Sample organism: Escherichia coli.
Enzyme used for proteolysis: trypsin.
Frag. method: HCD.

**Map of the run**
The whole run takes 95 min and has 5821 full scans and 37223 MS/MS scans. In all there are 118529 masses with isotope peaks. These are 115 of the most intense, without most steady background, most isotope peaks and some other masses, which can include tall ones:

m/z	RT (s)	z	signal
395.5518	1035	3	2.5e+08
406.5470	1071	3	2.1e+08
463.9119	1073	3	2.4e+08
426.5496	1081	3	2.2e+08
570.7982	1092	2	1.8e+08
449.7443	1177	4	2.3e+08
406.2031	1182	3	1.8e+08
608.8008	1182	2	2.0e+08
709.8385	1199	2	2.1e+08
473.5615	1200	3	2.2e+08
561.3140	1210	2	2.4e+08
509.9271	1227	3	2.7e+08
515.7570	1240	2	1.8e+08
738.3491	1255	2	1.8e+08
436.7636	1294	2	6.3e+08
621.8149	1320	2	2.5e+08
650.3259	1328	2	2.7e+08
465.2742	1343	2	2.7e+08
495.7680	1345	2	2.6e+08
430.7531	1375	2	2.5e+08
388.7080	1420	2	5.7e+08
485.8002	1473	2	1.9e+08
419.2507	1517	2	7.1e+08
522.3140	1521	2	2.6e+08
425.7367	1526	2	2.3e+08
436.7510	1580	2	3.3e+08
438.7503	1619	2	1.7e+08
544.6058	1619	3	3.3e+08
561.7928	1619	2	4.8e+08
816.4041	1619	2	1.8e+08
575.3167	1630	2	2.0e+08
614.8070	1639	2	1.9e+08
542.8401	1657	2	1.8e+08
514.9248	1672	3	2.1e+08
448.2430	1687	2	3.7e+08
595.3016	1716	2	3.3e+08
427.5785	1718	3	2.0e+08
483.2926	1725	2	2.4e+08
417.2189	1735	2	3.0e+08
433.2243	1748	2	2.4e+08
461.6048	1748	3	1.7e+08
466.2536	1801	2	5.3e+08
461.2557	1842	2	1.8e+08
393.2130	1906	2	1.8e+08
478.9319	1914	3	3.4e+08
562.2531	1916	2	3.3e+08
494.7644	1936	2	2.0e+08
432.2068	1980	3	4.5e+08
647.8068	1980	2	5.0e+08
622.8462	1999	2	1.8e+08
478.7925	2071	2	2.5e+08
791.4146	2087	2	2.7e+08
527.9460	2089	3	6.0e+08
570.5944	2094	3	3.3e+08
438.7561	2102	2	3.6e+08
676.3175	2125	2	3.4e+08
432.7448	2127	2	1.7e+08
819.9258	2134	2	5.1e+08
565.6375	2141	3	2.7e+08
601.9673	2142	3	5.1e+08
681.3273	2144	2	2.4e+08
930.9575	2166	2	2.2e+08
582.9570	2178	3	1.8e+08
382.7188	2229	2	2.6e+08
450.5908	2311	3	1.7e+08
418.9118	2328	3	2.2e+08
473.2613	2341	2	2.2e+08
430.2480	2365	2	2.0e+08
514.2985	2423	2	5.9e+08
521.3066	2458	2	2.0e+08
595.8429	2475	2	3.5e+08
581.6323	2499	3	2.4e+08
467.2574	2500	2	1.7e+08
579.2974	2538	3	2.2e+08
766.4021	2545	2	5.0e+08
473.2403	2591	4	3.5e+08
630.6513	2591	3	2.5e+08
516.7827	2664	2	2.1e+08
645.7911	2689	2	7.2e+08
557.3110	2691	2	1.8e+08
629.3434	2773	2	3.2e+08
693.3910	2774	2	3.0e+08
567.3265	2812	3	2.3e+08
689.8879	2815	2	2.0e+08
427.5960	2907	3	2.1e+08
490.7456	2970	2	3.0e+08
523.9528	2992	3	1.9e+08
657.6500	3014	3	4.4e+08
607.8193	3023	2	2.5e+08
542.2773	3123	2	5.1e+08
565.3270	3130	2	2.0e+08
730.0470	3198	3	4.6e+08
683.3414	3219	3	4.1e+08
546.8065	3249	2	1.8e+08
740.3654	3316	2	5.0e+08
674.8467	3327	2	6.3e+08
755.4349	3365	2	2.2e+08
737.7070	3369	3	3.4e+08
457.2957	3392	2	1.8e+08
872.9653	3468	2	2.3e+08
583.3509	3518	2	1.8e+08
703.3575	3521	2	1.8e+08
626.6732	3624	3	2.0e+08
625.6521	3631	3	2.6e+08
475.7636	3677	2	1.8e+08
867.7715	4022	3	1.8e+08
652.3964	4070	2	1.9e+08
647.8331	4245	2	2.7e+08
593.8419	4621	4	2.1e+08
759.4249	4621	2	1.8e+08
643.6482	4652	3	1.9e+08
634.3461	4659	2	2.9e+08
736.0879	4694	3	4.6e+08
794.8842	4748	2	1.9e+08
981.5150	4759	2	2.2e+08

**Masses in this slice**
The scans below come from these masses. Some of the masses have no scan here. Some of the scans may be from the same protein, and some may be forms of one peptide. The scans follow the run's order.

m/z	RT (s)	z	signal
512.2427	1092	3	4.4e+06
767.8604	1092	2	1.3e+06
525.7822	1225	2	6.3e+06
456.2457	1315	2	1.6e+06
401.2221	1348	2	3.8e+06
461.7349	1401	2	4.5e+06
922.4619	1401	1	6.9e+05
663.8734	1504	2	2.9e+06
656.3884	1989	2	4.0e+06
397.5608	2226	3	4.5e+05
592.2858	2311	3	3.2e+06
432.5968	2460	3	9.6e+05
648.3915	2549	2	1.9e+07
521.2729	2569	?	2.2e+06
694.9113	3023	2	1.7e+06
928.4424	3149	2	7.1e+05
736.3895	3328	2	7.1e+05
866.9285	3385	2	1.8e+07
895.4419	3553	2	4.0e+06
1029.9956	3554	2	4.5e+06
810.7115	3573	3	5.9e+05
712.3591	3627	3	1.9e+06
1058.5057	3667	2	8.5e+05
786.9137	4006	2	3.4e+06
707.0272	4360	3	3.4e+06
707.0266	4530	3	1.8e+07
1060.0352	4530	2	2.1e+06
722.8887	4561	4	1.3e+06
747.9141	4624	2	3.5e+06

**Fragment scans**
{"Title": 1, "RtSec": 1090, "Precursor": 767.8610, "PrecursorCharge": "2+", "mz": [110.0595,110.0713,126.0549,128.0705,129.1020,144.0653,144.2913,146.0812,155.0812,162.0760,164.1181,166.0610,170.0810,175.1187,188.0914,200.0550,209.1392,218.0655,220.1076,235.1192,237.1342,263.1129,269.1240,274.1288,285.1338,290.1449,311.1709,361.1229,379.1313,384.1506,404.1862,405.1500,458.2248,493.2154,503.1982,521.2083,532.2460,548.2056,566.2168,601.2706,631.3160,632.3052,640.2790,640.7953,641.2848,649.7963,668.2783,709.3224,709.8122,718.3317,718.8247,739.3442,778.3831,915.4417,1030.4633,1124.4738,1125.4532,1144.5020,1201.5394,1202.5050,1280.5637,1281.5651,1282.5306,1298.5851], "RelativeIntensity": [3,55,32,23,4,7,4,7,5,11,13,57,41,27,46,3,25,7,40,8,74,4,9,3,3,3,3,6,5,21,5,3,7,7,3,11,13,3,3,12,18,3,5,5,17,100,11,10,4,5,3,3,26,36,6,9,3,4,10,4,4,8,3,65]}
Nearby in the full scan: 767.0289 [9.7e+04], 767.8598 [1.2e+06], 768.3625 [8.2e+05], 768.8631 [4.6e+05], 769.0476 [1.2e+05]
Sequence: VHPGNDHFVQNDR
Confidence: near certain, 99%
Marked peaks:
110.07,immonium H
155.08,int. PG
175.12,y1
209.14,a2
235.12,int. HP
237.13,b2
269.12,int. PGN
285.13,int. HF
290.14,y2
384.15,int. PGND
404.19,y3
458.22,y7²⁺
521.21,int. PGNDH
532.25,y4
601.27,y10²⁺
631.32,y5
640.80,y11-H2O²⁺
641.28,y11-NH3²⁺
649.80,y11²⁺
668.28,int. PGNDHF
709.32,y12-H2O²⁺
709.81,y12-NH3²⁺
718.33,y12²⁺
778.38,y6
915.44,y7
1030.46,y8
1144.50,y9
1201.54,y10
1280.56,y11-H2O
1281.57,y11-NH3
1298.59,y11

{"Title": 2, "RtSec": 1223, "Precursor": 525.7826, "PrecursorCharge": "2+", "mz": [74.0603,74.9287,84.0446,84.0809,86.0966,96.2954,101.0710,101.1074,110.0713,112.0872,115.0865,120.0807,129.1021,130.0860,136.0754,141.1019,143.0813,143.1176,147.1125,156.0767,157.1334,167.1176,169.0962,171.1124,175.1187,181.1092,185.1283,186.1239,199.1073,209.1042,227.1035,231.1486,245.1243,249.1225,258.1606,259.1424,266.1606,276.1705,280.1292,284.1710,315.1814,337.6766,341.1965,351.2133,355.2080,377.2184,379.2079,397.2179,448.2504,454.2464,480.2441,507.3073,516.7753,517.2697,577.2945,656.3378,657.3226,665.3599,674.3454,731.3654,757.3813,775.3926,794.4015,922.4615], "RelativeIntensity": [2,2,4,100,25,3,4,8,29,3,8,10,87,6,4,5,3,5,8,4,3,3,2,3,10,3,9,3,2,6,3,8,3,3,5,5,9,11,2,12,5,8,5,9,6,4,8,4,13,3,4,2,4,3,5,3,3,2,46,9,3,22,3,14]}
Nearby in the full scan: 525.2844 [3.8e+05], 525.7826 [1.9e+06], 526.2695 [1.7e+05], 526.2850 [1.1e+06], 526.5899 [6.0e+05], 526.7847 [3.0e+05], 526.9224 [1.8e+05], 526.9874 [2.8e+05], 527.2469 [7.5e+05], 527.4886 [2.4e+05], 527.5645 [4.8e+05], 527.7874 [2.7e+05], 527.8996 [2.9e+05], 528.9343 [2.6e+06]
Sequence: KFTPESVSR
Confidence: near certain, 99%
Marked peaks:
74.06,immonium T
84.04,immonium E-H2O
84.08,immonium K-NH3
101.11,a1
112.09,immonium R-NH3
120.08,immonium F
175.12,y1
245.12,y2-NH3
258.16,b2-H2O
259.14,b2-NH3
276.17,b2
337.68,y6²⁺
377.22,b3
448.25,y4
516.78,prec-H2O²⁺
517.27,prec-NH3²⁺
577.29,y5
656.34,y6-H2O
657.32,y6-NH3
674.35,y6
757.38,y7-H2O
775.39,y7
922.46,y8

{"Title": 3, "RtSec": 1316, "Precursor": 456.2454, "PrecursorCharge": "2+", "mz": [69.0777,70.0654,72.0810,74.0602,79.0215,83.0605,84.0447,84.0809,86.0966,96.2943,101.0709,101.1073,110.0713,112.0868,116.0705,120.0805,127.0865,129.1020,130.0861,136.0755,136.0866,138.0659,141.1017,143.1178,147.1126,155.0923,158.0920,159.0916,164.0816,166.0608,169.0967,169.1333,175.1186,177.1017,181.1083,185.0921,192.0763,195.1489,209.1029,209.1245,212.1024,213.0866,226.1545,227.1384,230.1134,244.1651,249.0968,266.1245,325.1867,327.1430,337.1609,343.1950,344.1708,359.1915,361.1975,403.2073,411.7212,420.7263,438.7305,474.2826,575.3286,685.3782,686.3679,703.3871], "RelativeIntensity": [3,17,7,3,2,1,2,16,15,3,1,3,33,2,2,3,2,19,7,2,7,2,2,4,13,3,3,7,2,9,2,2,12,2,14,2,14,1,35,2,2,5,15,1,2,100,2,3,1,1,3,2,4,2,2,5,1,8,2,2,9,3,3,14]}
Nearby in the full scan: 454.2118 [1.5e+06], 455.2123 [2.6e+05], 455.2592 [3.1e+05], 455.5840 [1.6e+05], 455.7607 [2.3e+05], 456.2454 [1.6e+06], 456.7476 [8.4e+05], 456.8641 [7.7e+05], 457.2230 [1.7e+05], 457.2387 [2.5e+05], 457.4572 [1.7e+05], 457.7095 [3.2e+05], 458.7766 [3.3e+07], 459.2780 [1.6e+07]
Sequence: AHQTLWR
Confidence: near certain, 99%
Marked peaks:
74.06,immonium T
84.04,immonium Q-NH3
86.10,immonium L/I
101.07,immonium Q
110.07,immonium H
112.09,immonium R-NH3
158.09,y1-NH3
159.09,immonium W
175.12,y1
181.11,a2
209.10,b2
337.16,b3
343.20,y5-H2O²⁺
344.17,y2-NH3
361.20,y2
411.72,y6-H2O²⁺
420.73,y6²⁺
474.28,y3
575.33,y4
685.38,y5-H2O
703.39,y5

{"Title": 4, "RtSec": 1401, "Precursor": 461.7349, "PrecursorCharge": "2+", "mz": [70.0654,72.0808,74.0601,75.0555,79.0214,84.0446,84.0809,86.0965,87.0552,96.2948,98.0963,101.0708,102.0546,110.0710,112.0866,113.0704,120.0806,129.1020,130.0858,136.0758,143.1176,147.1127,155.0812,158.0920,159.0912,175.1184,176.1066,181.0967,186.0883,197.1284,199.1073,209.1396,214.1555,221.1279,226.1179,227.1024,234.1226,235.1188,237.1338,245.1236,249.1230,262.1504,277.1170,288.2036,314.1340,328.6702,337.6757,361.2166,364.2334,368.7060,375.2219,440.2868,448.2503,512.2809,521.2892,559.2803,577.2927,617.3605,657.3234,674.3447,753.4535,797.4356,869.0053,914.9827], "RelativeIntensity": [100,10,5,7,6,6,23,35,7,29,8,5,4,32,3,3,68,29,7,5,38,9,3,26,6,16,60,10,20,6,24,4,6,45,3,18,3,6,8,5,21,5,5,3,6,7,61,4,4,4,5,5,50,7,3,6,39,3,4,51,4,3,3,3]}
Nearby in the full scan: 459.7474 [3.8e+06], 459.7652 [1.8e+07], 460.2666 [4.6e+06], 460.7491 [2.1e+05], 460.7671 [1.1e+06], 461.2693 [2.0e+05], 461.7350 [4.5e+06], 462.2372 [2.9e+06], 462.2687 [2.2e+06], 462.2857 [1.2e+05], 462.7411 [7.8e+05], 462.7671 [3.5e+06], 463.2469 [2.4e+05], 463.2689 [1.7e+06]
Against scan 2, the neutral mass is about 128.10 Da lighter. Shared peaks include scan 2's y1, y4, y5, y6 and y6²⁺. Moved by the same mass: scan 2's b3 to 249.12 (b2 here).
Sequence: FTPESVSR
Confidence: near certain, 99%
Marked peaks:
70.07,immonium P
72.08,immonium V
74.06,immonium T
84.04,immonium E-H2O
102.05,immonium E
112.09,immonium R-NH3
120.08,immonium F
158.09,y1-NH3
175.12,y1
181.10,int. TP-H2O
199.11,int. TP
221.13,a2
227.10,int. PE
245.12,y2-NH3
249.12,b2
262.15,y2
314.13,int. PES
328.67,y6-H2O²⁺
337.68,y6²⁺
361.22,y3
448.25,y4
559.28,y5-H2O
577.29,y5
657.32,y6-NH3
674.34,y6

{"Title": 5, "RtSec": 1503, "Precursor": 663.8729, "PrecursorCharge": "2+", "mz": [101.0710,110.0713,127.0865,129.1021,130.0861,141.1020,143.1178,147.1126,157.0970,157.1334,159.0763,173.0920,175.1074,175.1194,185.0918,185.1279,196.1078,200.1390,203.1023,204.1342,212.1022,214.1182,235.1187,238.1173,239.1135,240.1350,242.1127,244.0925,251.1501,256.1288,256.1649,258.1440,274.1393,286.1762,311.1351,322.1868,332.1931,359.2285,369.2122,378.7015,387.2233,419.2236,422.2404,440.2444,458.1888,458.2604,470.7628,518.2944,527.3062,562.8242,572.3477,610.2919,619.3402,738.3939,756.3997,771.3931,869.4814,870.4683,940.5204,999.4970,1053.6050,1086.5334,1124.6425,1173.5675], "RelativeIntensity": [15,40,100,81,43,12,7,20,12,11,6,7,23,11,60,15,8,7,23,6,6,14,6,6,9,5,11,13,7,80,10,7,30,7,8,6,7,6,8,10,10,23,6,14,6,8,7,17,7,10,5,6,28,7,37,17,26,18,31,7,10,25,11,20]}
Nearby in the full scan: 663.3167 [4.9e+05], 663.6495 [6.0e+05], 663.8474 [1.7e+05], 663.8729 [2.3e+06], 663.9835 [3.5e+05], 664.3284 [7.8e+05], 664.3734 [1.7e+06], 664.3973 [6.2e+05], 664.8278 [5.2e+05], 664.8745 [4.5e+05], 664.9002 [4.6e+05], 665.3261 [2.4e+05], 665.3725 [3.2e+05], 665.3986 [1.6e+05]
Sequence: TTALALHTVSGQK
Confidence: near certain, 99%
Marked peaks:
101.07,immonium Q
110.07,immonium H
129.10,y1-H2O
130.09,y1-NH3
147.11,y1
157.13,int. AL-CO
173.09,int. TA
175.11,a2
185.09,b2-H2O
185.13,int. AL
203.10,b2
239.11,int. HT
251.15,int. LH
256.13,b3-H2O
256.16,int. ALA
258.14,y2-NH3
274.14,b3
286.18,int. TAL
322.19,int. ALH
332.19,y3
359.23,a4
369.21,b4-H2O
378.70,y7²⁺
387.22,b4
419.22,y4
458.26,b5
470.76,y9²⁺
518.29,y5
527.31,y10²⁺
562.82,y11²⁺
619.34,y6
738.39,y7-H2O
756.40,y7
869.48,y8
940.52,y9
1053.61,y10
1124.64,y11

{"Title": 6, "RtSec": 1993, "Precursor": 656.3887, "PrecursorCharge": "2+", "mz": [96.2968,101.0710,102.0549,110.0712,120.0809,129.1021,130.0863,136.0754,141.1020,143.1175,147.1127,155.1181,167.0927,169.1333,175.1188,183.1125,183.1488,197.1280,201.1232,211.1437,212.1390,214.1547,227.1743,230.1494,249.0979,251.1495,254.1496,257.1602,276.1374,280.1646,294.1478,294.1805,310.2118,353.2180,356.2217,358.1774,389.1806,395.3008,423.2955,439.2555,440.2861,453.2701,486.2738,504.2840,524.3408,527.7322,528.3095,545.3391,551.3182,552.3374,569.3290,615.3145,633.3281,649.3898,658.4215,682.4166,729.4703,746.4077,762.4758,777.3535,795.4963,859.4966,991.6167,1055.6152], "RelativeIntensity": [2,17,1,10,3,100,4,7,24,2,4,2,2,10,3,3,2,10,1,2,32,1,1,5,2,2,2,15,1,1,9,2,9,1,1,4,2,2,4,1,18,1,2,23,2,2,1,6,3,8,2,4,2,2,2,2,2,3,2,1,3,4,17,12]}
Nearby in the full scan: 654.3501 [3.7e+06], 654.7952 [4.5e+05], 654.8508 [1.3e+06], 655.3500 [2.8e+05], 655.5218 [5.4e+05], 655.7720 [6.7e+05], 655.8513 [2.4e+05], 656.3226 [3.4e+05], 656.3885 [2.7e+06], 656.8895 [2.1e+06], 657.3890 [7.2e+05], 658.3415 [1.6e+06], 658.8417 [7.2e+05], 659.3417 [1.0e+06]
Sequence: [Carbamidomethyl]-AKPVLLEPIM[Oxidation]K
Confidence: likely, 70%
Runners-up: something else (long shot, 30%)
Marked peaks:
101.07,a1
102.05,immonium E
129.10,y1-H2O
130.09,y1-NH3
147.11,y1
230.15,y2-CH4SO
257.16,b2
276.14,y2-H2O
294.15,y2
310.21,int. PVL
358.18,int. PIM[Oxidation]
423.30,int. PVLL
440.29,y4-CH4SO
453.27,b8²⁺
486.27,y4-H2O
504.28,y4
528.31,y9²⁺
552.34,int. PVLLE
569.33,y5-CH4SO
615.31,y5-H2O
633.33,y5
649.39,int. PVLLEP
682.42,y6-CH4SO
746.41,y6
795.50,y7-CH4SO
859.50,y7
991.62,y9-CH4SO
1055.62,y9

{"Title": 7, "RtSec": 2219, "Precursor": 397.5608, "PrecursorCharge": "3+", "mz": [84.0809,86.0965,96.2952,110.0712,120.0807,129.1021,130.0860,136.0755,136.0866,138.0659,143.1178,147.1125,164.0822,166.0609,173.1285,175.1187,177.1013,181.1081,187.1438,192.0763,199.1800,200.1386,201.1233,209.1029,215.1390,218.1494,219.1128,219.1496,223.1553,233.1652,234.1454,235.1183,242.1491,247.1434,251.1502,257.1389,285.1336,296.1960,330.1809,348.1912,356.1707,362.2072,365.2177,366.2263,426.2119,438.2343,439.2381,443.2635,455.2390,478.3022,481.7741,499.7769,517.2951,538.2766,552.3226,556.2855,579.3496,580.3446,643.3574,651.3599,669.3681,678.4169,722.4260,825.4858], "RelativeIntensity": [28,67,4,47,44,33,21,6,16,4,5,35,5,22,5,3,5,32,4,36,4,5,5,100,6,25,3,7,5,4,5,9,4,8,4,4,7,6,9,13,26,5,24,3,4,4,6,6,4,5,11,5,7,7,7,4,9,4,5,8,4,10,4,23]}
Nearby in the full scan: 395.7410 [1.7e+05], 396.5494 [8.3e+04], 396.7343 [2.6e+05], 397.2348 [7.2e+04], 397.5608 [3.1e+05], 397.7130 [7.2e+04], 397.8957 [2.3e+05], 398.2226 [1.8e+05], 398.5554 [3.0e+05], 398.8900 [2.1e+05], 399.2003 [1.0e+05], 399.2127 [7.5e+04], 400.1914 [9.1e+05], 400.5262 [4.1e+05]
Sequence: LSPHIPAWAAK
Confidence: very likely, 90%
Marked peaks:
84.08,immonium K-NH3
86.10,immonium L/I
110.07,immonium H
129.10,y1-H2O
130.09,y1-NH3
147.11,y1
173.13,a2
200.14,y2-H2O
201.12,b2
218.15,y2
426.21,int. PAWA
643.36,y6

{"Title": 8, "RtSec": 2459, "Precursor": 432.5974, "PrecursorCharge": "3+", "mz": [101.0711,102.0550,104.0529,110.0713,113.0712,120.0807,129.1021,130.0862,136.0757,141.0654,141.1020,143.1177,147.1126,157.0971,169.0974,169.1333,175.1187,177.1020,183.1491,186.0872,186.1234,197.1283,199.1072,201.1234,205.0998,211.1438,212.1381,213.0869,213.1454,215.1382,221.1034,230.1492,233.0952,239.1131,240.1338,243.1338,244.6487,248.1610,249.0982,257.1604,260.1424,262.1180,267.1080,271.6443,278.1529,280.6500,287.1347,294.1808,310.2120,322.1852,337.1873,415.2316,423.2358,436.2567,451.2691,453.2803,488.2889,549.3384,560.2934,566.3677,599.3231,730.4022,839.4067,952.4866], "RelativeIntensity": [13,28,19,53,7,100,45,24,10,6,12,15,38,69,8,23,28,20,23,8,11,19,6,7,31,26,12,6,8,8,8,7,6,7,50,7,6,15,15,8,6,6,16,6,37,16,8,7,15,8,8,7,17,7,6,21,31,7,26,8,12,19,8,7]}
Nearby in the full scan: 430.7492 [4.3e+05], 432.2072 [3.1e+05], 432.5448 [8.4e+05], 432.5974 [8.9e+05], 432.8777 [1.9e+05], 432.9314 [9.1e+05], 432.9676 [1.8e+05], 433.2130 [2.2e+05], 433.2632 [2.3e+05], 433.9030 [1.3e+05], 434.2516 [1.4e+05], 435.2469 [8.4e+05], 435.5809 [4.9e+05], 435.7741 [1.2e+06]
Sequence: [Carbamidomethyl]-AKPVLLEPIMK
Confidence: likely, 65%
Runners-up: AK[Carbamidomethyl]PVLLEPIMK (long shot, 5%); something else (long shot, 30%)
Marked peaks under the best match:
101.07,a1
102.06,immonium E
104.05,immonium M
120.08,b2-H2O²⁺
129.10,y1-H2O
130.09,y1-NH3
147.11,y1
169.10,b3-NH3²⁺
240.13,b2-NH3
244.65,y4²⁺
257.16,b2
260.14,y2-H2O
278.15,y2
310.21,int. PVL
337.19,b3-NH3
436.26,b4-NH3
453.28,b4
488.29,y4
549.34,b5-NH3
566.37,b5
599.32,y5-H2O

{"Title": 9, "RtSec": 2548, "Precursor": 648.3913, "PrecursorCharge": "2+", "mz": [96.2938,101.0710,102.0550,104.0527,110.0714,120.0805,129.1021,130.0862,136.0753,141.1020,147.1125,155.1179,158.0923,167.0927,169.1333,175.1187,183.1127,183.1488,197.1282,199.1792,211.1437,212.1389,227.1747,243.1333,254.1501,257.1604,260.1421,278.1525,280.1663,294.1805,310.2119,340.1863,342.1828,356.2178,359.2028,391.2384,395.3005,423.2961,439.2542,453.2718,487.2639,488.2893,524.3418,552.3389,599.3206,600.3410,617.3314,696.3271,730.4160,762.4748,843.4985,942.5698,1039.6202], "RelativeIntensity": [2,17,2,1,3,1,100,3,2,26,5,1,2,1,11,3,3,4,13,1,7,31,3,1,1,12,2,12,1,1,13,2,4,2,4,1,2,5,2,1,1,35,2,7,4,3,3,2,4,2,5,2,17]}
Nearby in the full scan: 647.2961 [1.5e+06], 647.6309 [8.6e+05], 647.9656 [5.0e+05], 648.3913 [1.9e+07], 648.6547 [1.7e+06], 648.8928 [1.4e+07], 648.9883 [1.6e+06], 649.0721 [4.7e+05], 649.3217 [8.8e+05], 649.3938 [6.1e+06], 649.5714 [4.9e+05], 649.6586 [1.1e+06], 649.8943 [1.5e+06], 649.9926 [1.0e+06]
Sequence: [Carbamidomethyl]-AKPVLLEPIMK
Confidence: likely, 70%
Runners-up: something else (long shot, 30%)
Marked peaks:
101.07,a1
102.06,immonium E
104.05,immonium M
129.10,y1-H2O
130.09,y1-NH3
147.11,y1
257.16,b2
260.14,y2-H2O
278.15,y2
310.21,int. PVL
340.19,int. LEP
342.18,int. PIM
356.22,int. LLE
391.24,y3
423.30,int. PVLL
453.27,b8²⁺
488.29,y4
552.34,int. PVLLE
599.32,y5-H2O
617.33,y5
730.42,y6
843.50,y7
942.57,y8
1039.62,y9

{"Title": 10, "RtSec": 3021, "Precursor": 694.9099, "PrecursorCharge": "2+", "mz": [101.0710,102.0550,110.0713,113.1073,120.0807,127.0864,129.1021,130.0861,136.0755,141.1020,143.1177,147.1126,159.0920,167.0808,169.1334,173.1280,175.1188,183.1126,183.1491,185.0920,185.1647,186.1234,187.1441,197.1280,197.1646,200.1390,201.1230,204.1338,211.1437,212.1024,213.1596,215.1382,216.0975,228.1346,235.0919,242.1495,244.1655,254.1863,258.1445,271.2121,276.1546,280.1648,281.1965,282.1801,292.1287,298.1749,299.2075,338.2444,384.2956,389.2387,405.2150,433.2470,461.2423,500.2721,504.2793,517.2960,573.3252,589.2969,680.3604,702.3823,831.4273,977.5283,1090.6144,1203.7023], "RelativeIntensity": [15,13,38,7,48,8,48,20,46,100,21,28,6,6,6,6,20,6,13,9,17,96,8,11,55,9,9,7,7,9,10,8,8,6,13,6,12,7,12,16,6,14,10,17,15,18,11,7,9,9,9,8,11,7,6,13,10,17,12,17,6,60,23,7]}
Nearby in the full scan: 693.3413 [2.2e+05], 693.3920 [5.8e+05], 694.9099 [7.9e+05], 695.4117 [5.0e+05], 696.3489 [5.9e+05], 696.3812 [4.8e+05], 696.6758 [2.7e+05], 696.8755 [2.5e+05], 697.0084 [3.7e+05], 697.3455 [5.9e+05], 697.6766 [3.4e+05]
Sequence: [Carbamidomethyl]-KLLPSLYQLEK
Confidence: likely, 80%
Runners-up: K[Carbamidomethyl]LLPSLYQLEK (long shot, 5%)
Marked peaks under the best match:
101.07,immonium Q
102.06,immonium E
129.10,y1-H2O
130.09,y1-NH3
136.08,immonium Y
147.11,y1
186.12,b1
258.14,y2-H2O
271.21,a2
276.15,y2
280.16,int. LPS-H2O
281.20,b2-H2O
282.18,b2-NH3
298.17,int. LPS
299.21,b2
384.30,a3
389.24,y3
405.22,int. LYQ
461.24,int. PSLY
500.27,y4-NH3
517.30,y4
589.30,int. PSLYQ
680.36,y5
702.38,int. PSLYQL
977.53,y8
1090.61,y9
1203.70,y10

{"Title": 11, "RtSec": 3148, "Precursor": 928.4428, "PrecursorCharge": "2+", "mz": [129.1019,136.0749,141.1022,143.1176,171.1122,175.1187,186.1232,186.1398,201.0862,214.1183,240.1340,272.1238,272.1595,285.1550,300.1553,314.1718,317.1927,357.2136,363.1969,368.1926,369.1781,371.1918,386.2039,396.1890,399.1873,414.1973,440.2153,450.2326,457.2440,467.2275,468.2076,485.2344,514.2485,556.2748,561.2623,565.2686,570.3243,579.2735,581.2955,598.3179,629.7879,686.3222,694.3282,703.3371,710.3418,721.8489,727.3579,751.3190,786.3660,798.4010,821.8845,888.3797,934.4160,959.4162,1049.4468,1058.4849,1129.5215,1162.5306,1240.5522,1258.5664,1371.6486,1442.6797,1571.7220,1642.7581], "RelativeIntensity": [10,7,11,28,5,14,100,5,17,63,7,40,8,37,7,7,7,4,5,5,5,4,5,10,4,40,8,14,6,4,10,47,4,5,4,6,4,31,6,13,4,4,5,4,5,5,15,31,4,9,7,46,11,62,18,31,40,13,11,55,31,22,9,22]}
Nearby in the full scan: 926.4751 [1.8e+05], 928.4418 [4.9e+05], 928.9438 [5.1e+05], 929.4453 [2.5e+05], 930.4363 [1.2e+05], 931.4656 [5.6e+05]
Sequence: [Carbamidomethyl]-GVAEAIEAVAHGDESTSR
Confidence: likely, 70%
Runners-up: something else (long shot, 30%)
Marked peaks:
143.12,int. VA-CO
171.11,int. VA
175.12,y1
186.12,a2
201.09,int. AE
214.12,b2
272.12,int. AEA
285.16,b3
300.16,int. VAE
314.17,int. EAI
363.20,y3
371.19,int. VAEA
386.20,a4
396.19,b4-H2O
414.20,b4
450.23,y4
467.23,b5-H2O
485.23,b5
561.26,y5-H2O
565.27,y11²⁺
570.32,a6
579.27,y5
598.32,b6
629.79,y12²⁺
686.32,y13²⁺
721.85,y14²⁺
727.36,b7
751.32,y7
786.37,y15²⁺
798.40,b8
821.88,y16²⁺
888.38,y8
959.42,y9
1058.48,y10
1129.52,y11
1240.55,y12-H2O
1258.57,y12
1371.65,y13
1442.68,y14
1571.72,y15
1642.76,y16

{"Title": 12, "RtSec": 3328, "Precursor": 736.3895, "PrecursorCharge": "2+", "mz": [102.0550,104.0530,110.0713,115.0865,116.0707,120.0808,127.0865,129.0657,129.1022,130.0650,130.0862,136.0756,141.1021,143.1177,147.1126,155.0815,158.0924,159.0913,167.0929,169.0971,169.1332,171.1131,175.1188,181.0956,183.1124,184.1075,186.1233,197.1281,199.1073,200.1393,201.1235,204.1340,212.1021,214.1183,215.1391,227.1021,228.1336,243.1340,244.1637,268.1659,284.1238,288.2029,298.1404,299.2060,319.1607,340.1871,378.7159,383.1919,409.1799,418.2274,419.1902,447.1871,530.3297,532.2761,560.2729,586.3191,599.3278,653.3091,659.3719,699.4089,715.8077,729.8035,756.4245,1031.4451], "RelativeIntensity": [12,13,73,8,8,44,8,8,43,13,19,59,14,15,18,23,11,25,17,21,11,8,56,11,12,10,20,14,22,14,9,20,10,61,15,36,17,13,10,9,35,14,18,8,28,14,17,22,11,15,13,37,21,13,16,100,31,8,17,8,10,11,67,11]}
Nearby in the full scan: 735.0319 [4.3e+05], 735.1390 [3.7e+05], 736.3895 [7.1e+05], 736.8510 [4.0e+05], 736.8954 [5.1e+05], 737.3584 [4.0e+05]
Sequence: GGVIPGEYIPAVD[Carbamidomethyl]K
Confidence: toss-up, 40%
Runners-up: something else (toss-up, 60%)
Marked peaks:
102.06,immonium E
129.10,y1-H2O
130.09,y1-NH3
136.08,immonium Y
147.11,y1
186.12,a3
214.12,b3
268.17,int. IPG
284.12,int. PGE
319.16,y2
418.23,y3
447.19,int. PGEY
560.27,int. PGEYI
586.32,y5
699.41,y6

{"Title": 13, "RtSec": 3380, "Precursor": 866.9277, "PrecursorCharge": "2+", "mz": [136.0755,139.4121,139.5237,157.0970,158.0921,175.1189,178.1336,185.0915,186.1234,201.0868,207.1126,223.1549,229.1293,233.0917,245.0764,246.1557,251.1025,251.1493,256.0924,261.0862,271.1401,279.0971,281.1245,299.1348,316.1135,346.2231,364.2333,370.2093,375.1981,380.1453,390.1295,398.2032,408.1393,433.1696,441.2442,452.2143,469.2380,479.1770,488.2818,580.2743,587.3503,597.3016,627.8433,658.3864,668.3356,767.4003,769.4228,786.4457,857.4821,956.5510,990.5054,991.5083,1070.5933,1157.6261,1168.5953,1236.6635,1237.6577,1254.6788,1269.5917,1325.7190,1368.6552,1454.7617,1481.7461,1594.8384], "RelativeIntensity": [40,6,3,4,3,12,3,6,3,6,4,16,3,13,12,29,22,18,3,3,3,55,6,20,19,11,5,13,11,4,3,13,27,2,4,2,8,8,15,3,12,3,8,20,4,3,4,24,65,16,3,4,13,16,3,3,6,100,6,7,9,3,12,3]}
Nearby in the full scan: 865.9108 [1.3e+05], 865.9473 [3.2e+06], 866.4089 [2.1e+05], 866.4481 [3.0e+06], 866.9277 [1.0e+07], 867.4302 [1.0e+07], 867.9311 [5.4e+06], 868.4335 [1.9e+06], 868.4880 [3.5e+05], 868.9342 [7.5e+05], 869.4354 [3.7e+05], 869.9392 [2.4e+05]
Sequence: YDEAPSNVAQAVIEAR
Confidence: near certain, 99%
Marked peaks:
136.08,immonium Y
157.10,int. PS-CO
158.09,y1-NH3
175.12,y1
185.09,int. PS
201.09,int. EA
229.13,y2-NH3
245.08,int. DE
246.16,y2
251.10,a2
261.09,b2-H2O
271.14,int. AQA
279.10,b2
281.12,int. PSN-H2O
299.13,int. PSN
316.11,int. DEA
370.21,int. VAQA
375.20,y3
380.15,a3
390.13,b3-H2O
398.20,int. PSNV
408.14,b3
469.24,int. PSNVA
479.18,b4
488.28,y4
587.35,y5
597.30,int. PSNVAQ
627.84,y12²⁺
658.39,y6
769.42,y7-NH3
786.45,y7
857.48,y8
956.55,y9
1070.59,y10
1157.63,y11
1236.66,y12-H2O
1237.66,y12-NH3
1254.68,y12
1325.72,y13
1454.76,y14

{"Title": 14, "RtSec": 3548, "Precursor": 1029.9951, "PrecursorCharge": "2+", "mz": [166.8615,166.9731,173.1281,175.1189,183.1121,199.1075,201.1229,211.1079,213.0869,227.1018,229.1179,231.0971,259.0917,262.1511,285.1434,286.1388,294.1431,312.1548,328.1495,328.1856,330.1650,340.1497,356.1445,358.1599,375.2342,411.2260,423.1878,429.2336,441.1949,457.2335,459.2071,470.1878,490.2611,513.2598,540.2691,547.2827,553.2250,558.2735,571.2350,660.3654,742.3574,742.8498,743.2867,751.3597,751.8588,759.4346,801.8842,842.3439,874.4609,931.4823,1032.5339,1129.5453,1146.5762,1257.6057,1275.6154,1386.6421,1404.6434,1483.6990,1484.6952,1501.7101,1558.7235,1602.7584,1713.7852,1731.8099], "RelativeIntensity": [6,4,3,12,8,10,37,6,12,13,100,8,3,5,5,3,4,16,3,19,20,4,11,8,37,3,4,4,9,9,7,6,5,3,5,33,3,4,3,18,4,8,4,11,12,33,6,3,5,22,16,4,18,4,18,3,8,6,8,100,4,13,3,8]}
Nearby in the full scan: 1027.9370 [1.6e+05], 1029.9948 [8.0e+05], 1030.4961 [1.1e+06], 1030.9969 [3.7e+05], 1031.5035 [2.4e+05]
Sequence: VEVETPEENTGDVIGDLSR
Confidence: near certain, 99%
Marked peaks:
175.12,y1
199.11,int. TP
201.12,a2
211.11,b2-H2O
213.09,int. ET-H2O
227.10,int. PE
229.12,b2
231.10,int. ET
259.09,int. EE
262.15,y2
286.14,int. IGD
312.15,int. VET-H2O
328.15,int. ETP
328.19,b3
330.17,int. VET
340.15,int. EVE-H2O
356.14,int. PEE
358.16,int. EVE
375.23,y3
429.23,a4
457.23,b4
459.21,int. EVET
470.19,int. PEEN
490.26,y4
540.27,b5-H2O
547.28,y5
558.27,b5
571.24,int. PEENT
660.37,y6
742.36,y14-H2O²⁺
742.85,y14-NH3²⁺
751.36,y14²⁺
751.86,y14²⁺ 13C
759.43,y7
801.88,y15²⁺
874.46,y8
931.48,y9
1032.53,y10
1129.55,y11-NH3
1146.58,y11
1257.61,y12-H2O
1275.62,y12
1386.64,y13-H2O
1483.70,y14-H2O
1484.70,y14-NH3
1501.71,y14
1602.76,y15
1713.79,y16-H2O
1731.81,y16

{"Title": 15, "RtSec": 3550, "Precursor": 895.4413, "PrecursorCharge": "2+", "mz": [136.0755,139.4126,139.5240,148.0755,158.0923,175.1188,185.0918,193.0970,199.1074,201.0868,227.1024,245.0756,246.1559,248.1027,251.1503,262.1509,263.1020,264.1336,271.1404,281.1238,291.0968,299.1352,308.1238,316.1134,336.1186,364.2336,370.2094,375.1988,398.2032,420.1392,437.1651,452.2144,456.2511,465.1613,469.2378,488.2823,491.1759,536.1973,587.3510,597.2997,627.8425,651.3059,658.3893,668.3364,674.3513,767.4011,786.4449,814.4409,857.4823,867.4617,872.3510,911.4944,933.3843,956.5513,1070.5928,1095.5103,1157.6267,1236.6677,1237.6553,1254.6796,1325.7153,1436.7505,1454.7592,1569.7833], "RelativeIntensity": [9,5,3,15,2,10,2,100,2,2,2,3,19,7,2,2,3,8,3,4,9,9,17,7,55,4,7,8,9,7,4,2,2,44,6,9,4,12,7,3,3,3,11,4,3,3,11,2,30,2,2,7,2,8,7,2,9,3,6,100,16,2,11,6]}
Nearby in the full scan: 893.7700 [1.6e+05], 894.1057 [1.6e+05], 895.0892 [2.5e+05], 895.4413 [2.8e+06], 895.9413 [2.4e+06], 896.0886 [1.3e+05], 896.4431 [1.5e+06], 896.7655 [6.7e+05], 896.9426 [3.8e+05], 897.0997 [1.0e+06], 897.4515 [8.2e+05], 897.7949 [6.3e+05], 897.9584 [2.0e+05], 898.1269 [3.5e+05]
Compared with scan 13, this peptide measures about 57.03 Da heavier. Shared peaks include scan 13's y8, y9, y10, y11, y12, y12²⁺, y13 and y14. Moved by the same mass: scan 13's b2 to 336.12, b3 to 465.16, b4 to 536.20.
Sequence: [Carbamidomethyl]-YDEAPSNVAQAVIEAR
Confidence: very likely, 85%
Runners-up: something else (long shot, 15%)
Marked peaks:
136.08,immonium Y
158.09,y1-NH3
175.12,y1
185.09,int. PS
193.10,a1
201.09,int. EA
245.08,int. DE
246.16,y2
271.14,int. AQA
281.12,int. PSN-H2O
299.14,int. PSN
308.12,a2
316.11,int. DEA
336.12,b2
370.21,int. VAQA
375.20,y3
398.20,int. PSNV
437.17,a3
465.16,b3
469.24,int. PSNVA
488.28,y4
536.20,b4
587.35,y5
597.30,int. PSNVAQ
627.84,y12²⁺
658.39,y6
786.44,y7
857.48,y8
956.55,y9
1070.59,y10
1157.63,y11
1236.67,y12-H2O
1237.66,y12-NH3
1254.68,y12
1325.72,y13
1436.75,y14-H2O
1454.76,y14
1569.78,y15

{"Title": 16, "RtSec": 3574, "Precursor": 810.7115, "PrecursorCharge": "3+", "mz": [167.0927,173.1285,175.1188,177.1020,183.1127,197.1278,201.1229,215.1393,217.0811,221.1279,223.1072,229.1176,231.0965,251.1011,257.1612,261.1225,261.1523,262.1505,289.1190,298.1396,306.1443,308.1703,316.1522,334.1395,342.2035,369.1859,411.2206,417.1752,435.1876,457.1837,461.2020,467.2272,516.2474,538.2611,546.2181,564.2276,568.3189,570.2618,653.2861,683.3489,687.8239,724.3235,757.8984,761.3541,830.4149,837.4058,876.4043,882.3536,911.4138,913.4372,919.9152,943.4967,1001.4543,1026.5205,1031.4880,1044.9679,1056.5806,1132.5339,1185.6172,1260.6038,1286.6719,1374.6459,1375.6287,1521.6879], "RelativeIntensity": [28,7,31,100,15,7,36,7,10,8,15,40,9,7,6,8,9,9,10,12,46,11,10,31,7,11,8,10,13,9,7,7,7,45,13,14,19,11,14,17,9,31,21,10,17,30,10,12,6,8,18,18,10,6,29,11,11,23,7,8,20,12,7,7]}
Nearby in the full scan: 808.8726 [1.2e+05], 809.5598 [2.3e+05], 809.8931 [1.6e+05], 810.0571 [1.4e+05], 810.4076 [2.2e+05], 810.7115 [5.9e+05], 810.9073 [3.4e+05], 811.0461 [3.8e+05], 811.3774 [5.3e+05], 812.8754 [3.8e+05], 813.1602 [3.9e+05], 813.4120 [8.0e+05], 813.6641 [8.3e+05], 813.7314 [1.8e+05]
Sequence: LDLSYSETFNQTH[Carbamidomethyl]LADAYER
Confidence: very likely, 90%
Marked peaks:
175.12,y1
201.12,a2
217.08,int. SE
223.11,int. SY-CO
229.12,b2
231.10,int. ET
251.10,int. SY
261.12,y4-NH3²⁺
298.14,int. DLS-H2O
308.17,int. H[Carbamidomethyl]L
316.15,int. DLS
342.20,b3
411.22,b4-H2O
467.23,y3
516.25,y8²⁺
538.26,y4
653.29,y5
687.82,y11²⁺
724.32,y6
761.35,y12²⁺
837.41,y7
876.40,y14²⁺
911.41,y15-NH3²⁺
919.92,y15²⁺
1001.45,y16²⁺
1031.49,y8
1044.97,y17²⁺
1132.53,y9
1260.60,y10
1374.65,y11
1521.69,y12

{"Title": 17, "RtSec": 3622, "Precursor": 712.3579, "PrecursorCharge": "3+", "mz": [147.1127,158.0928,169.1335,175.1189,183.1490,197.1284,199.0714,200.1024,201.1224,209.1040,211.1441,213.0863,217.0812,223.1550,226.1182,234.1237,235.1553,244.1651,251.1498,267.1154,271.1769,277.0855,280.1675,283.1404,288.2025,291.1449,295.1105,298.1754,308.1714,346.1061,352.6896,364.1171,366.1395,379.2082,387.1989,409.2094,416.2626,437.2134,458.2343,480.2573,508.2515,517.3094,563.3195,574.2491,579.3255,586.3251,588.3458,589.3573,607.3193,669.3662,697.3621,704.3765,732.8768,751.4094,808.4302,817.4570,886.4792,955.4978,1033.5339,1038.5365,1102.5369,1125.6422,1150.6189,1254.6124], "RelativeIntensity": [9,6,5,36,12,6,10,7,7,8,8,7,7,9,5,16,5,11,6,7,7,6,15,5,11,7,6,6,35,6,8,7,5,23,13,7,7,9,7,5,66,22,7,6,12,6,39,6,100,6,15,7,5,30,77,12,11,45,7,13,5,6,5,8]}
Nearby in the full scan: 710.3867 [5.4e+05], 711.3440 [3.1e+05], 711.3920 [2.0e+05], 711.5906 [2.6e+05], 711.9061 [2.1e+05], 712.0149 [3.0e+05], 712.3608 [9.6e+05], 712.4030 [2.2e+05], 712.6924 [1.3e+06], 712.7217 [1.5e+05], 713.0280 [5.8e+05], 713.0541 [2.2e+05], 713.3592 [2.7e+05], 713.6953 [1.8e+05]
Sequence: [Carbamidomethyl]-IHAEVPLSEM[Oxidation]FGYATQLR
Confidence: likely, 65%
Runners-up: IH[Carbamidomethyl]AEVPLSEM[Oxidation]FGYATQLR (long shot, 5%); something else (long shot, 30%)
Marked peaks under the best match:
158.09,y1-NH3
169.13,int. VP-CO
175.12,y1
183.15,int. PL-CO
197.13,int. VP
199.07,int. SE-H2O
201.12,int. LS
209.10,int. HA
211.14,int. PL
217.08,int. SE
267.12,int. M[Oxidation]F-CO
271.18,y2-NH3
277.09,int. EM[Oxidation]
280.17,int. PLS-H2O
288.20,y2
295.11,int. M[Oxidation]F
298.18,int. PLS
308.17,b2
346.11,int. SEM[Oxidation]-H2O
352.69,b6²⁺
364.12,int. SEM[Oxidation]
379.21,b3
416.26,y3
437.21,int. HAEV
480.26,a4
508.25,b4
517.31,y4
579.33,a5
588.35,y5
607.32,b5
704.38,b6
751.41,y6
808.43,y7
817.46,b7
886.48,b8-H2O
955.50,y8
1033.53,b9
1038.54,y9-CH4SO
1102.54,y9
1254.61,y11-CH4SO

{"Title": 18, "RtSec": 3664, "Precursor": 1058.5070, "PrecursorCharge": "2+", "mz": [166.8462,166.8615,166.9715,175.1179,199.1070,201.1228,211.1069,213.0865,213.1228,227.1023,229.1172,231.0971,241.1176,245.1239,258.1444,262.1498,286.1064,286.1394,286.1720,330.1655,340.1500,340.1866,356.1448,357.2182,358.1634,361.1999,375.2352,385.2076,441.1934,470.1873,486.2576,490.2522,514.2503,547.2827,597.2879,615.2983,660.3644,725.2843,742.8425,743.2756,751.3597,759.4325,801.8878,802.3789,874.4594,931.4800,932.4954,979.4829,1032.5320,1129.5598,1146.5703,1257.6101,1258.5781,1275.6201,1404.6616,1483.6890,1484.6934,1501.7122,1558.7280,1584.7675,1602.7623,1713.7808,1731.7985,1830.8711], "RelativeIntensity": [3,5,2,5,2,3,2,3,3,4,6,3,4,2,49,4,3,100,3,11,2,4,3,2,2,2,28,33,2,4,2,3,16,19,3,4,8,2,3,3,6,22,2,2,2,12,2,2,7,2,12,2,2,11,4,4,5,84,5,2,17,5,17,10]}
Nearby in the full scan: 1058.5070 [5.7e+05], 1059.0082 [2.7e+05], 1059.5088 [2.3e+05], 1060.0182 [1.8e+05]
Compared with scan 14, this peptide measures about 57.02 Da heavier. The peaks in common include that scan's y10, y11, y12, y14, y14²⁺, y15, y15²⁺ and y16. Shifted by that mass: scan 14's b2 to 286.14, b3 to 385.21, b4 to 514.25, b5 to 615.30.
Sequence: [Carbamidomethyl]-VEVETPEENTGDVIGDLSR
Confidence: toss-up, 60%
Runners-up: VE[Carbamidomethyl]VETPEENTGDVIGDLSR (long shot, 10%); something else (long shot, 30%)
Marked peaks under the best match:
175.12,y1
199.11,int. TP
201.12,int. LS
211.11,int. EV-H2O
213.09,int. ET-H2O
227.10,int. PE
229.12,int. EV
231.10,int. ET
245.12,y2-NH3
258.14,a2
262.15,y2
286.14,b2
330.17,int. VET
340.15,int. EVE-H2O
356.14,int. PEE
357.22,a3
358.16,int. EVE
375.24,y3
385.21,b3
470.19,int. PEEN
486.26,a4
514.25,b4
547.28,y5
597.29,b5-H2O
615.30,b5
660.36,y6
742.84,y14-NH3²⁺
751.36,y14²⁺
759.43,y7
801.89,y15²⁺
874.46,y8
931.48,y9
1032.53,y10
1129.56,y11-NH3
1146.57,y11
1257.61,y12-H2O
1258.58,y12-NH3
1275.62,y12
1404.66,y13
1483.69,y14-H2O
1484.69,y14-NH3
1501.71,y14
1584.77,y15-H2O
1602.76,y15
1713.78,y16-H2O
1731.80,y16
1830.87,y17

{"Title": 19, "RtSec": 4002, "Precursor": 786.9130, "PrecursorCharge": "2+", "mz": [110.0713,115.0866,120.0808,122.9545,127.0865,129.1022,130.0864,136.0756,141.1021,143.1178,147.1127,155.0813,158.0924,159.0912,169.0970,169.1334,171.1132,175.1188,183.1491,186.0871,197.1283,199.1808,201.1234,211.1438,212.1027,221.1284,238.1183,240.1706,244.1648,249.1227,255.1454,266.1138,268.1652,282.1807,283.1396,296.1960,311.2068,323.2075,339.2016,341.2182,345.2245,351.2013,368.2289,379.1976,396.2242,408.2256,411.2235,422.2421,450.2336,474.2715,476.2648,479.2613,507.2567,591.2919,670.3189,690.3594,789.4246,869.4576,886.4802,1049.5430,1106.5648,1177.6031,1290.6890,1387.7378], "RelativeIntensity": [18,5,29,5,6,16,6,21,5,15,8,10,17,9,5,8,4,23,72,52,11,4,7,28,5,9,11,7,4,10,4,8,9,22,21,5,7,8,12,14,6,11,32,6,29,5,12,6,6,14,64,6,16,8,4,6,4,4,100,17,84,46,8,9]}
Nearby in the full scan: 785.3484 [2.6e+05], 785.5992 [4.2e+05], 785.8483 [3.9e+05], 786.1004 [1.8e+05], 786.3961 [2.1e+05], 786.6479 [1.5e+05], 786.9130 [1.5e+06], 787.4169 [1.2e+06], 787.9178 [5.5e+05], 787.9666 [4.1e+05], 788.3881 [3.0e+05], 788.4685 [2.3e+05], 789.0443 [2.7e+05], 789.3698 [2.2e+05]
Sequence: [Carbamidomethyl]-AGPLAGYPVVDMGIR
Confidence: toss-up, 60%
Runners-up: something else (toss-up, 40%)
Marked peaks:
127.09,int. GP-CO
136.08,immonium Y
143.12,int. GI-CO
155.08,int. GP
158.09,a2
169.13,int. PV-CO
171.11,int. GI
175.12,y1
183.15,int. PL-CO
186.09,b2
197.13,int. PV
211.14,int. PL
255.15,a3
268.17,int. GPL
282.18,int. PLA
283.14,b3
296.20,int. PVV
339.20,int. GPLA
345.22,y3
368.23,a4
396.22,b4
411.22,int. PVVD
476.26,y4
591.29,y5
690.36,y6
789.42,y7
869.46,y8-NH3
886.48,y8
1049.54,y9
1106.56,y10
1177.60,y11
1290.69,y12
1387.74,y13

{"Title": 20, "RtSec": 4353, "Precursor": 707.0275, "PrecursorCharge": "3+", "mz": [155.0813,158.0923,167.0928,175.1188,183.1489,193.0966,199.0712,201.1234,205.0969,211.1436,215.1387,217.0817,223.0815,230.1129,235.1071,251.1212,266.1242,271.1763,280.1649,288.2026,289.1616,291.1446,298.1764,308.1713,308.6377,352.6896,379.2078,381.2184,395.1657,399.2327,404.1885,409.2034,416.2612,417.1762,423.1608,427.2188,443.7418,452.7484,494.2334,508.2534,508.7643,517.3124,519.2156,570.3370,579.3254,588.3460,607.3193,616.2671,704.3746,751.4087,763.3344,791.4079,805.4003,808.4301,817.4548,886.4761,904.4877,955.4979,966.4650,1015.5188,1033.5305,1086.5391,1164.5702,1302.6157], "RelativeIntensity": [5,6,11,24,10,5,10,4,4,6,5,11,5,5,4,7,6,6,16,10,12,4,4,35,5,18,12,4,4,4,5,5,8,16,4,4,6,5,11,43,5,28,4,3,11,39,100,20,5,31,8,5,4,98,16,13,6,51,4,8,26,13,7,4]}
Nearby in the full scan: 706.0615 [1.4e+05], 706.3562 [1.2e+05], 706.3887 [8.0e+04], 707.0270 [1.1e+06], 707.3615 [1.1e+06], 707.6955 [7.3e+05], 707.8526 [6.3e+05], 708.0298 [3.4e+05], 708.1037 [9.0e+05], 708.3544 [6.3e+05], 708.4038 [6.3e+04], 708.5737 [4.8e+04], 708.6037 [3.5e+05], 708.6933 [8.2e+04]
Sequence: [Carbamidomethyl]-IHAEVPLSEMFGYATQLR
Confidence: toss-up, 55%
Runners-up: IH[Carbamidomethyl]AEVPLSEMFGYATQLR (long shot, 20%); something else (long shot, 25%)
Marked peaks under the best match:
158.09,y1-NH3
175.12,y1
183.15,int. PL-CO
199.07,int. SE-H2O
201.12,int. LS
205.10,int. FG
211.14,int. PL
217.08,int. SE
230.11,int. TQ
235.11,int. YA
271.18,y2-NH3
280.16,int. PLS-H2O
288.20,y2
298.18,int. PLS
308.17,b2
352.69,b6²⁺
379.21,b3
399.23,y3-NH3
416.26,y3
427.22,int. PLSE
443.74,b8-H2O²⁺
452.75,b8²⁺
508.25,b4
517.31,y4
570.34,y5-H2O
579.33,a5
588.35,y5
607.32,b5
704.37,b6
751.41,y6
791.41,y7-NH3
808.43,y7
817.45,b7
886.48,b8-H2O
904.49,b8
955.50,y8
966.47,y17-NH3²⁺
1015.52,b9-H2O
1033.53,b9
1086.54,y9
1164.57,b10
1302.62,y11

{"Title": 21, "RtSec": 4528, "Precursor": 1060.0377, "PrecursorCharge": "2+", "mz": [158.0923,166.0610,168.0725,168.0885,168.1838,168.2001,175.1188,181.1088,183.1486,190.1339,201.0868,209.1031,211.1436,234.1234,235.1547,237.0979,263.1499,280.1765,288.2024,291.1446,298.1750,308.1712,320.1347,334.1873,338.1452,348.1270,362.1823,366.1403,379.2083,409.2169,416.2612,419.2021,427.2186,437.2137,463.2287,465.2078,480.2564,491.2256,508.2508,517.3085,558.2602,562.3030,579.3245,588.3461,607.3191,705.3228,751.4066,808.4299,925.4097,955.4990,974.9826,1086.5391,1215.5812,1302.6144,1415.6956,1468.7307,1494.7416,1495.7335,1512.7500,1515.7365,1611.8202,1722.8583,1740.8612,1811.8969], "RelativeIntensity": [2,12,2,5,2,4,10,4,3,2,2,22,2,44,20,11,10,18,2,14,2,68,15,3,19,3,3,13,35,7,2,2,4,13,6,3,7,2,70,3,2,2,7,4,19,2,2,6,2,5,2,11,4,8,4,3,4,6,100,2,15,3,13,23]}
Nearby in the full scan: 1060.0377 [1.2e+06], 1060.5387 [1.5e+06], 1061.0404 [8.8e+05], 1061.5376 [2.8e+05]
Sequence: [Carbamidomethyl]-IHAEVPLSEMFGYATQLR
Confidence: very likely, 90%
Marked peaks:
158.09,y1-NH3
175.12,y1
181.11,int. HA-CO
183.15,int. PL-CO
201.09,int. AE
209.10,int. HA
211.14,int. PL
280.18,a2
288.20,y2
298.18,int. PLS
308.17,b2
320.13,int. HAE-H2O
338.15,int. HAE
379.21,b3
416.26,y3
427.22,int. PLSE
437.21,int. HAEV
480.26,a4
508.25,b4
517.31,y4
558.26,int. PLSEM
579.32,a5
588.35,y5
607.32,b5
705.32,int. PLSEMF
751.41,y6
808.43,y7
955.50,y8
974.98,y17²⁺
1086.54,y9
1215.58,y10
1302.61,y11
1415.70,y12
1494.74,y13-H2O
1495.73,y13-NH3
1512.75,y13
1611.82,y14
1722.86,y15-H2O
1740.86,y15
1811.90,y16

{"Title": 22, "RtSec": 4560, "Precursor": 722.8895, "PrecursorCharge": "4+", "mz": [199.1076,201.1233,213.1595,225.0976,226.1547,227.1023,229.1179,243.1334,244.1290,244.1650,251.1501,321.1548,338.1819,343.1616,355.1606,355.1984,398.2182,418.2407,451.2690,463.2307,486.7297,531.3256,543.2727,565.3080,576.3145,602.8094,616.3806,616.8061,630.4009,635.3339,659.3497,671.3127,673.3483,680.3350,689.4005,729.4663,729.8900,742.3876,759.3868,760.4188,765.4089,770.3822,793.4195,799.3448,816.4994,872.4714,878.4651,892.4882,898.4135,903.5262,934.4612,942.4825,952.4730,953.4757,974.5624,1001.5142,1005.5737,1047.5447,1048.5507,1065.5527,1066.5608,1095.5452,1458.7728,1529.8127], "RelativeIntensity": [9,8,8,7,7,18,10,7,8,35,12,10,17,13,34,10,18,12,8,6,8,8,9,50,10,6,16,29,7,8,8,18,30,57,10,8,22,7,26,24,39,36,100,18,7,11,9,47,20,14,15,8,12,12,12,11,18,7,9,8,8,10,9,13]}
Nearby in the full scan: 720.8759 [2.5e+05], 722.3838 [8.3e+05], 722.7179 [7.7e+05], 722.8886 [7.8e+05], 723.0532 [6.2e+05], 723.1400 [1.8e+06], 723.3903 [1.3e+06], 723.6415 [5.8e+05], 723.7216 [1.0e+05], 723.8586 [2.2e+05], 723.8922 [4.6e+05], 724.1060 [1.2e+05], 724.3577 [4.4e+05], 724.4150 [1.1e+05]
Sequence: LFHSDAVPIDHLIAPEQLVIDNIYR
Confidence: near certain, 99%
Marked peaks:
199.11,int. PE-CO
201.12,int. ID-CO
213.16,int. LV
225.10,int. HS
227.10,int. PE
229.12,int. ID
251.15,int. HL
321.15,y2-NH3
338.18,y2
343.16,int. IDN
355.16,int. PEQ
398.22,b3
451.27,y3
463.23,int. PIDH
565.31,y4
576.31,int. PIDHL
616.81,b11²⁺
671.31,b6
673.35,b12²⁺
680.34,y5
689.40,int. PIDHLI
729.89,b13²⁺
742.39,a7
765.41,b14²⁺
770.38,b7
793.42,y6
892.49,y7
942.48,b17²⁺
1005.57,y8
1095.55,b10
1458.77,b13
1529.81,b14

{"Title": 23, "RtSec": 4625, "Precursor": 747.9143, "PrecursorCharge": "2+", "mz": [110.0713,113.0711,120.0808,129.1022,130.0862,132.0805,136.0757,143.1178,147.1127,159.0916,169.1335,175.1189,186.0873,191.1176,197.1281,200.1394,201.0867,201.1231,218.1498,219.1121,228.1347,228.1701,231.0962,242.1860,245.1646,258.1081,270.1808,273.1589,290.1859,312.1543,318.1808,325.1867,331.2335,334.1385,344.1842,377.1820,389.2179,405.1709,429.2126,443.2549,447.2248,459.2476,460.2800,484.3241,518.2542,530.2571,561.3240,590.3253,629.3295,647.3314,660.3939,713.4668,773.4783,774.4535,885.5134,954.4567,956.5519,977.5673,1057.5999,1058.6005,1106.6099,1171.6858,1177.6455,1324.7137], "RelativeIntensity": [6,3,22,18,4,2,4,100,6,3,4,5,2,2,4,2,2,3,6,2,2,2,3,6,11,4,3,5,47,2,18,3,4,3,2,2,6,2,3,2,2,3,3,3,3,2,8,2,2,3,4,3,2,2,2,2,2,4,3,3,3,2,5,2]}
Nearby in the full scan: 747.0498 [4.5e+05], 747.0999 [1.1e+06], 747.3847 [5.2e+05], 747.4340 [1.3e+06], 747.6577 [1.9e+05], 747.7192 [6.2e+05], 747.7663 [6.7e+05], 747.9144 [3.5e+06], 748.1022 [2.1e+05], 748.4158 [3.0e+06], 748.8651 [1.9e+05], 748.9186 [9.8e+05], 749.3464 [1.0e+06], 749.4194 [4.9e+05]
Sequence: [Carbamidomethyl]-LFAEGFLVTEIAK
Confidence: very likely, 90%
Marked peaks:
120.08,immonium F
129.10,y1-H2O
130.09,y1-NH3
143.12,a1
147.11,y1
191.12,int. FA-CO
200.14,y2-H2O
201.09,int. AE
201.12,y2-NH3
218.15,y2
219.11,int. FA
231.10,int. TE
258.11,int. AEG
290.19,a2
318.18,b2
331.23,y3
334.14,int. EGF
344.18,int. TEI
389.22,b3
447.22,int. EGFL
460.28,y4
561.32,y5
660.39,y6
773.48,y7
977.57,y9
1106.61,y10
1177.65,y11
1324.71,y12

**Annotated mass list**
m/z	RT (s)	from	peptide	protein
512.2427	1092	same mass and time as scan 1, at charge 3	VHPGNDHFVQNDR	yeaH
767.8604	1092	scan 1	VHPGNDHFVQNDR	yeaH
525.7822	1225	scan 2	KFTPESVSR	rcsB
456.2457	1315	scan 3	AHQTLWR	yeaH
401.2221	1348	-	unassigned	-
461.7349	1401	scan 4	FTPESVSR	rcsB
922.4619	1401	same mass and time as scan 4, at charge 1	FTPESVSR	rcsB
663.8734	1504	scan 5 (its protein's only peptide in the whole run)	TTALALHTVSGQK	hemD (rests on one peptide)
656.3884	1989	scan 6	[Carbamidomethyl]-AKPVLLEPIM[Oxidation]K (uncertain)	fusA, if the peptide is right
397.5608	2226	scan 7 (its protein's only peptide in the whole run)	LSPHIPAWAAK	arsR (rests on one peptide)
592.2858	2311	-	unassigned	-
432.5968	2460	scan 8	[Carbamidomethyl]-AKPVLLEPIMK (uncertain)	fusA, if the peptide is right
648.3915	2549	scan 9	[Carbamidomethyl]-AKPVLLEPIMK (uncertain)	fusA, if the peptide is right
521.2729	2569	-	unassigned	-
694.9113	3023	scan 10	[Carbamidomethyl]-KLLPSLYQLEK (site uncertain)	zwf
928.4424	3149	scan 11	[Carbamidomethyl]-GVAEAIEAVAHGDESTSR (uncertain)	trkA, if the peptide is right
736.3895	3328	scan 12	GGVIPGEYIPAVD[Carbamidomethyl]K (only a guess)	fusA, if the peptide is right
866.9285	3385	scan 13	YDEAPSNVAQAVIEAR	fusA
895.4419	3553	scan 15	[Carbamidomethyl]-YDEAPSNVAQAVIEAR	fusA
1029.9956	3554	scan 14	VEVETPEENTGDVIGDLSR	fusA
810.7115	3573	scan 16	LDLSYSETFNQTH[Carbamidomethyl]LADAYER	zwf
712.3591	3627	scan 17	[Carbamidomethyl]-IHAEVPLSEM[Oxidation]FGYATQLR (uncertain)	fusA, if the peptide is right
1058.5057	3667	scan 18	[Carbamidomethyl]-VEVETPEENTGDVIGDLSR (uncertain)	fusA, if the peptide is right
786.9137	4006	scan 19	[Carbamidomethyl]-AGPLAGYPVVDMGIR (uncertain)	fusA, if the peptide is right
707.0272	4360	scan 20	[Carbamidomethyl]-IHAEVPLSEMFGYATQLR (uncertain)	fusA, if the peptide is right
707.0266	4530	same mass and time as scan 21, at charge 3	[Carbamidomethyl]-IHAEVPLSEMFGYATQLR	fusA
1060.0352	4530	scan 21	[Carbamidomethyl]-IHAEVPLSEMFGYATQLR	fusA
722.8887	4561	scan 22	LFHSDAVPIDHLIAPEQLVIDNIYR	trkA
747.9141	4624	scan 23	[Carbamidomethyl]-LFAEGFLVTEIAK	rcsB

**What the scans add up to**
- Scans 1 and 3: 2 peptides of UPF0229 protein YeaH (yeaH, Q8XDT8). These scans cover residues 75-87 and 381-387 of its 427 residues.
- Scans 2, 4 and 23: 3 peptides of Transcriptional regulatory protein RcsB (rcsB, P69409). These scans cover residues 128-136 and 161-173 of its 216 residues.
- Scans 10 and 16: 2 peptides of Glucose-6-phosphate 1-dehydrogenase (zwf, Q8XCJ6). These scans cover residues 25-35 and 404-423 of its 491 residues.
- Scans 13, 14, 15 and 21: 3 peptides of Elongation factor G (fusA, P0A6N0). These scans cover residues 619-637, 654-671 and 687-702 of its 704 residues. Scans 6, 8, 9, 12, 17, 18, 19 and 20 may belong here too.